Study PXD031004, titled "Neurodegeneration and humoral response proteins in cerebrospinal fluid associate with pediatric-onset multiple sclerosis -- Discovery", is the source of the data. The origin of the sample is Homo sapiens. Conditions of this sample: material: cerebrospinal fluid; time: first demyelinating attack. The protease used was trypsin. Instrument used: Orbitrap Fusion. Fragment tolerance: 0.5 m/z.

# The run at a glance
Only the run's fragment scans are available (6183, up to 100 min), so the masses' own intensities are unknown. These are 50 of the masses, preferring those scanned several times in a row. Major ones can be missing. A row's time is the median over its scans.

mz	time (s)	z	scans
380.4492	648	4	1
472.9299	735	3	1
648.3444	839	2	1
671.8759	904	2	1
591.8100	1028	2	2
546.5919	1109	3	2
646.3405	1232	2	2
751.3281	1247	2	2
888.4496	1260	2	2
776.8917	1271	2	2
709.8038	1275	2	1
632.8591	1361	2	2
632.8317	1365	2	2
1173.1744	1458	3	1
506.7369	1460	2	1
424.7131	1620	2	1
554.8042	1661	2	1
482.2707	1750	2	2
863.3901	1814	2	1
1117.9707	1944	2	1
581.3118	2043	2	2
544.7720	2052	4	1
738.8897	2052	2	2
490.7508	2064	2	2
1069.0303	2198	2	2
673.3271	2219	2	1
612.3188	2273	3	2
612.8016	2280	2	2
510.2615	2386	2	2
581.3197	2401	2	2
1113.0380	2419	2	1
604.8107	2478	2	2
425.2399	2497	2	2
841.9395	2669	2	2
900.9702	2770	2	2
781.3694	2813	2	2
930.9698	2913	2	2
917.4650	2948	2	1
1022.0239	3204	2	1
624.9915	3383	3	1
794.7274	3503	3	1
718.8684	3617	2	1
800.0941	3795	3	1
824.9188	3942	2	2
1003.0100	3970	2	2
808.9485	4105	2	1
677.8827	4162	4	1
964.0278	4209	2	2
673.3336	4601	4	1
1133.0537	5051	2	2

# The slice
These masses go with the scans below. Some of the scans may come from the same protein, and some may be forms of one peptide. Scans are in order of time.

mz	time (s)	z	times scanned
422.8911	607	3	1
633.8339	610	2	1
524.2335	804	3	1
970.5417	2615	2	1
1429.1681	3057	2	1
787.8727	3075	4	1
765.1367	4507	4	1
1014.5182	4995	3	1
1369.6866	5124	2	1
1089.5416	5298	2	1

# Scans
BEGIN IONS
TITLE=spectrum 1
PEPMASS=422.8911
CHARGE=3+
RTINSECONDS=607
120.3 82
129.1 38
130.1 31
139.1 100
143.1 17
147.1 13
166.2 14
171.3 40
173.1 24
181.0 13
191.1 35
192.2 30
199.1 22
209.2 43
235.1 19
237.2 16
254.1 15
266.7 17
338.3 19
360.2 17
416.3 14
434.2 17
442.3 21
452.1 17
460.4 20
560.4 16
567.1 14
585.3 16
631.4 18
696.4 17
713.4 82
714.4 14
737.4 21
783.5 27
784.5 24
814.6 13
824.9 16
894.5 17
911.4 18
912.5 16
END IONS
Likeliest peptide: FAHPTPRPSEK
Confidence: near certain
Alternative assignments: n/a
Source protein: Adenosine deaminase 2 (ADA2, Q9NZK5)
Fragment assignments: 713.4 is y6, 120.3 is immonium F, 129.1 is y1-H2O, 191.1 is a2, 442.3 is y4-H2O, 460.4 is y4, 338.3 is b3-H2O, 911.4 is y8, 696.4 is y6-NH3, 560.4 is y10(2+), 714.4 is y6 isotope, 147.1 is y1, 814.6 is y7

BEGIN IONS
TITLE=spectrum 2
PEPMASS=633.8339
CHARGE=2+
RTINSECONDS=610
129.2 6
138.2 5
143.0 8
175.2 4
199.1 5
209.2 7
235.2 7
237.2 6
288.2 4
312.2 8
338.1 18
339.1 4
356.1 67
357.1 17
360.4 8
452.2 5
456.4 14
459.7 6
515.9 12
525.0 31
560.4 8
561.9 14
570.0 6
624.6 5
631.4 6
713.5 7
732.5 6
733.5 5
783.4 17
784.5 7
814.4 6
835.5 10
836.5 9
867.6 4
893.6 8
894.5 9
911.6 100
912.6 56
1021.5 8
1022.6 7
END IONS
Same neutral mass as scan 1, in a different charge state and at about the same time. The peaks in common include that scan's y6, y7, y8 and y10(2+).
Likeliest peptide: FAHPTPRPSEK
Confidence: near certain
Alternative assignments: n/a
Source protein: Adenosine deaminase 2 (ADA2, Q9NZK5)
Fragment assignments: 911.6 is y8, 356.1 is b3, 912.6 is y8 isotope, 525.0 is y9(2+), 338.1 is b3-H2O, 357.1 is b3 isotope, 456.4 is y8(2+), 515.9 is y9-H2O(2+), 894.5 is y8-NH3, 560.4 is y10(2+), 893.6 is y8-H2O, 713.5 is y6, 129.2 is y1-H2O, 814.4 is y7

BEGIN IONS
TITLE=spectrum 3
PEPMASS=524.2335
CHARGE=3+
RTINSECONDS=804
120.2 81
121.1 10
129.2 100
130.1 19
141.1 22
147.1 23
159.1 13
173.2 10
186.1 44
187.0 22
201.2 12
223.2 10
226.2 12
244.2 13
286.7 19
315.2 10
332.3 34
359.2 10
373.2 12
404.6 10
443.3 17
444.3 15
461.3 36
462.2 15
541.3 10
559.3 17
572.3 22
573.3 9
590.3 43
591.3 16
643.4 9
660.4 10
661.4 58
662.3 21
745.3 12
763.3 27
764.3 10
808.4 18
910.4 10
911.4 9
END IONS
Likeliest peptide: VDSDC(cam)EGFVTWQK
Confidence: very likely
Alternative assignments: n/a
Source protein: EF-hand calcium-binding domain-containing protein 8 (EFCAB8, A8MWE9)
Fragment assignments: 129.2 is y1-H2O, 120.2 is immonium F, 661.4 is y5, 461.3 is y3, 763.3 is b7, 147.1 is y1, 662.3 is y5 isotope, 808.4 is y6, 443.3 is y3-H2O, 559.3 is b5-H2O, 462.2 is y3 isotope, 159.1 is immonium W, 745.3 is b7-H2O, 373.2 is b7-H2O(2+), 910.4 is b8, 764.3 is b7 isotope, 643.4 is y5-H2O

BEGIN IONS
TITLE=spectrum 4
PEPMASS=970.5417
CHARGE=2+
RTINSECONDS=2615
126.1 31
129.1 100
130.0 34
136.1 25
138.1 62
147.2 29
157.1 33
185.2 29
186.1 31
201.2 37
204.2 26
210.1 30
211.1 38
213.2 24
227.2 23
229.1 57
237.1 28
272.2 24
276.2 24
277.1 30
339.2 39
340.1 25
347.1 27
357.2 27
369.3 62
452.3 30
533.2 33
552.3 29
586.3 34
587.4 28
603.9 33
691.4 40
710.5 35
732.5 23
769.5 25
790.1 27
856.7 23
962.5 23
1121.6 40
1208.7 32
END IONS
Likeliest peptide: DLLFKDSAHGFLKVPPR
Confidence: very likely
Alternative assignments: n/a
Source protein: Serotransferrin (TF, P02787)
Fragment assignments: 369.3 is y3, 229.1 is b2, 1121.6 is y10, 691.4 is y6-H2O, 211.1 is b2-H2O, 201.2 is a2, 157.1 is y1-H2O, 1208.7 is y11, 272.2 is y2, 856.7 is y7 or y15(2+), 732.5 is b6

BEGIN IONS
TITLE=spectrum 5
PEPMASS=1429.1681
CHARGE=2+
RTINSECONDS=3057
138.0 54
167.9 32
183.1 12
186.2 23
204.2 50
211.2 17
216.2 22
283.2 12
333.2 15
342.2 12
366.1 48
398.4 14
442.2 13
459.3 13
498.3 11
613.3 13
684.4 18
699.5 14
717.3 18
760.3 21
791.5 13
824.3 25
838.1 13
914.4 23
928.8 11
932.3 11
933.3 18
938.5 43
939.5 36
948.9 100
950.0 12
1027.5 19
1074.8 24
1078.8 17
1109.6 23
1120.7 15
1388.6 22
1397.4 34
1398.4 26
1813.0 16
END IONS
Likeliest peptide: SGAQATWTELPWPHEKVDGALC(cam)M(ox)EK
Confidence: very likely
Alternative assignments: n/a
Source protein: Hemopexin (HPX, P02790)
Fragment assignments: 824.3 is y7, 914.4 is b9-H2O, 216.2 is b3, 1027.5 is b10-H2O, 717.3 is y12(2+), 684.4 is b7-H2O, 1078.8 is y18(2+), 1813.0 is y15, 398.4 is b5-NH3, 932.3 is b9, 498.3 is b6-H2O

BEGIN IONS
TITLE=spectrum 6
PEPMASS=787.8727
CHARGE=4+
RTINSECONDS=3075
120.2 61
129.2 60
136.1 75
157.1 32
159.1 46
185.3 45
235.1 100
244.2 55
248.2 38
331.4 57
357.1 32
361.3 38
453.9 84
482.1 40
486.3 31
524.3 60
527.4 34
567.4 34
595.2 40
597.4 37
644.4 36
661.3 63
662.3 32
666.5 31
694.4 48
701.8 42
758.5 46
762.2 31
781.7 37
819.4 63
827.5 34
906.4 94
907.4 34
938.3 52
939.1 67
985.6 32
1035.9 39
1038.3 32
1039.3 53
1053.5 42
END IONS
Likeliest peptide: C(cam)SPHLVLSALTSDNHGATYAFSGTHYWR
Confidence: near certain
Alternative assignments: n/a
Source protein: Hemopexin (HPX, P02790)
Fragment assignments: 906.4 is y7, 453.9 is y7(2+), 136.1 is immonium Y, 661.3 is y4, 819.4 is y6, 120.2 is immonium F, 524.3 is y3, 331.4 is y4(2+), 694.4 is b6, 159.1 is immonium W, 1053.5 is y8, 482.1 is b4, 595.2 is b5, 1035.9 is y18(2+), 248.2 is b2, 361.3 is y2, 781.7 is y21(3+), 644.4 is y10(2+) or y4-NH3, 527.4 is y8(2+), 907.4 is y7 isotope, 827.5 is y14(2+), 985.6 is y17(2+), 662.3 is y4 isotope, 157.1 is y1-H2O

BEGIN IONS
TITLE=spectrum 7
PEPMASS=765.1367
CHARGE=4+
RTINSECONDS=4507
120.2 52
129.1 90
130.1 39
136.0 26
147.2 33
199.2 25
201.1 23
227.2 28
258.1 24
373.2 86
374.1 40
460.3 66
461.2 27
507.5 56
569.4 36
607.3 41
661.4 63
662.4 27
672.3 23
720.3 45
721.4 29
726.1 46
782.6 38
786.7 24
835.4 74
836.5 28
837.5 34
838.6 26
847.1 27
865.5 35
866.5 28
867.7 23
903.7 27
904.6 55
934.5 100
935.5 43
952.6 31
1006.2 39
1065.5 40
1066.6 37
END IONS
Likeliest peptide: FRIEDGFSLKEQLQDM(ox)GLVDLFSPEK
Confidence: near certain
Alternative assignments: n/a
Source protein: Antithrombin-III (SERPINC1, P01008)
Fragment assignments: 934.5 is y8, 129.1 is y1-H2O, 373.2 is y3, 835.4 is y7, 460.3 is y4, 661.4 is b5, 120.2 is immonium F, 726.1 is b12(2+), 720.3 is y6, 935.5 is y8 isotope, 607.3 is y5, 1065.5 is b9, 1006.2 is b17(2+), 782.6 is b13(2+), 865.5 is b7, 147.2 is y1, 952.6 is b8, 836.5 is y7 isotope, 662.4 is b5 isotope, 461.2 is y4 isotope, 903.7 is b15(2+), 258.1 is y2-H2O

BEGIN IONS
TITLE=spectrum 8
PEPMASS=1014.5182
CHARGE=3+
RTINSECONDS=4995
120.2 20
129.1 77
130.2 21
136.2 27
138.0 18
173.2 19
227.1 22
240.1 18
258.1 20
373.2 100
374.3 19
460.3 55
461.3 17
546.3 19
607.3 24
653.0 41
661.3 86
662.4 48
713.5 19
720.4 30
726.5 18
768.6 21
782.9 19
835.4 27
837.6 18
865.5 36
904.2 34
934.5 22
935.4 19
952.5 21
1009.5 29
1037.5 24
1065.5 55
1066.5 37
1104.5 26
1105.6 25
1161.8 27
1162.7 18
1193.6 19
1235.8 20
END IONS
Against scan 7, the neutral mass is about 15.98 Da lighter. Shared peaks include that scan's b9, b13(2+), y3, y4, y5, y6, y7 and y8.
Likeliest peptide: FRIEDGFSLKEQLQDMGLVDLFSPEK
Confidence: near certain
Alternative assignments: n/a
Source protein: Antithrombin-III (SERPINC1, P01008)
Fragment assignments: 373.2 is y3, 661.3 is b5, 129.1 is y1-H2O, 460.3 is y4, 1065.5 is b9, 662.4 is b5 isotope, 1066.5 is b9 isotope, 865.5 is b7, 904.2 is b15(2+), 720.4 is y6, 835.4 is y7, 1161.8 is b20(2+), 1104.5 is y10 or b19(2+), 1037.5 is a9, 607.3 is y5, 934.5 is y8, 952.5 is b8, 258.1 is y2-H2O, 1235.8 is y11, 374.3 is y3 isotope, 546.3 is b4, 1193.6 is b10, 782.9 is b13(2+), 837.6 is b14-H2O(2+), 461.3 is y4 isotope

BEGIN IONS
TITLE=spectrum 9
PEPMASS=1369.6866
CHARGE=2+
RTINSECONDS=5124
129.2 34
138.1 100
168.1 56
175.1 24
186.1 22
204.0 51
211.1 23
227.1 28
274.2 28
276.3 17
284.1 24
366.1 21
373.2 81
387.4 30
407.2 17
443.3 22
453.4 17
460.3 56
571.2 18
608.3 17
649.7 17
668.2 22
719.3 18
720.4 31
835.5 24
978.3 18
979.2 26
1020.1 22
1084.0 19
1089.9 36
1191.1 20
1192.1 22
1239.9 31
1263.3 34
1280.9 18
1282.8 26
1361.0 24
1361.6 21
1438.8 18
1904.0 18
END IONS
Against scan 8, the neutral mass is about 303.17 Da lighter. Recurring here: that scan's y3, y4, y6 and y7.
Likeliest peptide: IEDGFSLKEQLQDMGLVDLFSPEK
Confidence: very likely
Alternative assignments: n/a
Source protein: Antithrombin-III (SERPINC1, P01008)
Fragment assignments: 373.2 is y3, 460.3 is y4, 129.2 is y1-H2O, 720.4 is y6, 1239.9 is y22-H2O(2+), 387.4 is a4, 1361.0 is precursor-H2O(2+), 835.5 is y7, 443.3 is y4-NH3, 1361.6 is precursor-NH3(2+), 1191.1 is y21(2+), 1904.0 is b17, 276.3 is y2

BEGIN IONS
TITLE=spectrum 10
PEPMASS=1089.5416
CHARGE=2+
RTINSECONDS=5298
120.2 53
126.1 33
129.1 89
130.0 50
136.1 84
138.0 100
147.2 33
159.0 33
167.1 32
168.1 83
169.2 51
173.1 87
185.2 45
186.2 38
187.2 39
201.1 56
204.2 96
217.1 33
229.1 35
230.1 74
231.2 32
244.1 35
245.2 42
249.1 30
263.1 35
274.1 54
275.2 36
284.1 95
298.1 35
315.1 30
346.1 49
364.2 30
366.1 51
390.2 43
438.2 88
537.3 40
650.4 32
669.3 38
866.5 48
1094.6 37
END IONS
Likeliest peptide: SLTFNETYQDISELVYGAK
Confidence: very likely
Alternative assignments: n/a
Source protein: Antithrombin-III (SERPINC1, P01008)
Fragment assignments: 129.1 is y1-H2O, 438.2 is y4, 173.1 is a2, 136.1 is immonium Y, 201.1 is b2, 274.1 is a3, 120.2 is immonium F, 866.5 is y8, 537.3 is y5, 1094.6 is y10, 275.2 is y3, 147.2 is y1, 650.4 is y6

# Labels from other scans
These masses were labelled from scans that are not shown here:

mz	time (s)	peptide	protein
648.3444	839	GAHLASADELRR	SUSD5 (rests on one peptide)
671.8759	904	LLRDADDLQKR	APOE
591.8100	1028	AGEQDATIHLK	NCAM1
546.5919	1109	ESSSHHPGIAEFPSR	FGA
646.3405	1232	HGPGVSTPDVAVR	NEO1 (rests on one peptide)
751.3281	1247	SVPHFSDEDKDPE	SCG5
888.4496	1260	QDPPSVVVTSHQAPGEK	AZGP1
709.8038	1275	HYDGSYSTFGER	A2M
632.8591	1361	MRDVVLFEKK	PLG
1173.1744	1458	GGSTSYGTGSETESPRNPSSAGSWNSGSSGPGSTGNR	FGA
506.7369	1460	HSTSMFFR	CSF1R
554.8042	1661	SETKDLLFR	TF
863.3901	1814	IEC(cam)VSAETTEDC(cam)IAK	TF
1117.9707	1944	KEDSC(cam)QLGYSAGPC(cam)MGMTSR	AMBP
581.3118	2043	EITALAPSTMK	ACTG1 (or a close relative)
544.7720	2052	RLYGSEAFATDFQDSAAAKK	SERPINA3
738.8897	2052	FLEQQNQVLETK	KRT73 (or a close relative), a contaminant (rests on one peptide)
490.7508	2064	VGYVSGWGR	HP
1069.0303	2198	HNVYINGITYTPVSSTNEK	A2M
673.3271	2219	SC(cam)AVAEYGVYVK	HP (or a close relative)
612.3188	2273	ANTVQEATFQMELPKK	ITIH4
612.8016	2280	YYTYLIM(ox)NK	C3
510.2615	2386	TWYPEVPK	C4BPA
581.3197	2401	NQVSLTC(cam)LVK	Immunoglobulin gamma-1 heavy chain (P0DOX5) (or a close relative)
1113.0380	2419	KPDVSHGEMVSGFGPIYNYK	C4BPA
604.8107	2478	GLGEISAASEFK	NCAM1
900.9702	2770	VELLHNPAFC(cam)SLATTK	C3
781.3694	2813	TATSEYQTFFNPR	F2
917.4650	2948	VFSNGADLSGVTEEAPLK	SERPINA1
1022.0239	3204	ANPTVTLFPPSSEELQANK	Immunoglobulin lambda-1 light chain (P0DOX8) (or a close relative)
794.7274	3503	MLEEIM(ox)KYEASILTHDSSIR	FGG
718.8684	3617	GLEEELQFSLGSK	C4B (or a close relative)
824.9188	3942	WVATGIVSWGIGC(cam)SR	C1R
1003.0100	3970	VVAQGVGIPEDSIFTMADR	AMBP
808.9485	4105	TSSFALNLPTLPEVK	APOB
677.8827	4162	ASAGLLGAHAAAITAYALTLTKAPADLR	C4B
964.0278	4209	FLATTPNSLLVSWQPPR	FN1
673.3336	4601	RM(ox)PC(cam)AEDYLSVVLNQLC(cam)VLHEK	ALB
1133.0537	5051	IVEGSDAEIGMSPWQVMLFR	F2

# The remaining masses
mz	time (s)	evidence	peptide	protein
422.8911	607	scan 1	FAHPTPRPSEK	ADA2
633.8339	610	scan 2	FAHPTPRPSEK	ADA2
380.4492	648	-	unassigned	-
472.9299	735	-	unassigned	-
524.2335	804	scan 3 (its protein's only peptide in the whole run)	VDSDC(cam)EGFVTWQK	EFCAB8 (rests on one peptide)
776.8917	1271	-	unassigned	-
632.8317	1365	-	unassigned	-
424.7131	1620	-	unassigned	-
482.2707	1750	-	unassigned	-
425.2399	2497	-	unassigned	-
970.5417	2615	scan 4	DLLFKDSAHGFLKVPPR	TF
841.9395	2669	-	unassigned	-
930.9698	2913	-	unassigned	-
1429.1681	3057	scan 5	SGAQATWTELPWPHEKVDGALC(cam)M(ox)EK	HPX
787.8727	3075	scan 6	C(cam)SPHLVLSALTSDNHGATYAFSGTHYWR	HPX
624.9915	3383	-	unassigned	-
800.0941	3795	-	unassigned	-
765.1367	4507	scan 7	FRIEDGFSLKEQLQDM(ox)GLVDLFSPEK	SERPINC1
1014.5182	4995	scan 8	FRIEDGFSLKEQLQDMGLVDLFSPEK	SERPINC1
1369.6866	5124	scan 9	IEDGFSLKEQLQDMGLVDLFSPEK	SERPINC1
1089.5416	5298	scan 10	SLTFNETYQDISELVYGAK	SERPINC1

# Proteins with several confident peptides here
- Scans 5 and 6: 2 peptides of Hemopexin (HPX, P02790). These scans cover residues 257-284 and 387-411 of its 462 residues.
- Scans 7, 8, 9 and 10: 3 peptides of Antithrombin-III (SERPINC1, P01008). These scans cover residues 183-201 and 355-380 of its 464 residues.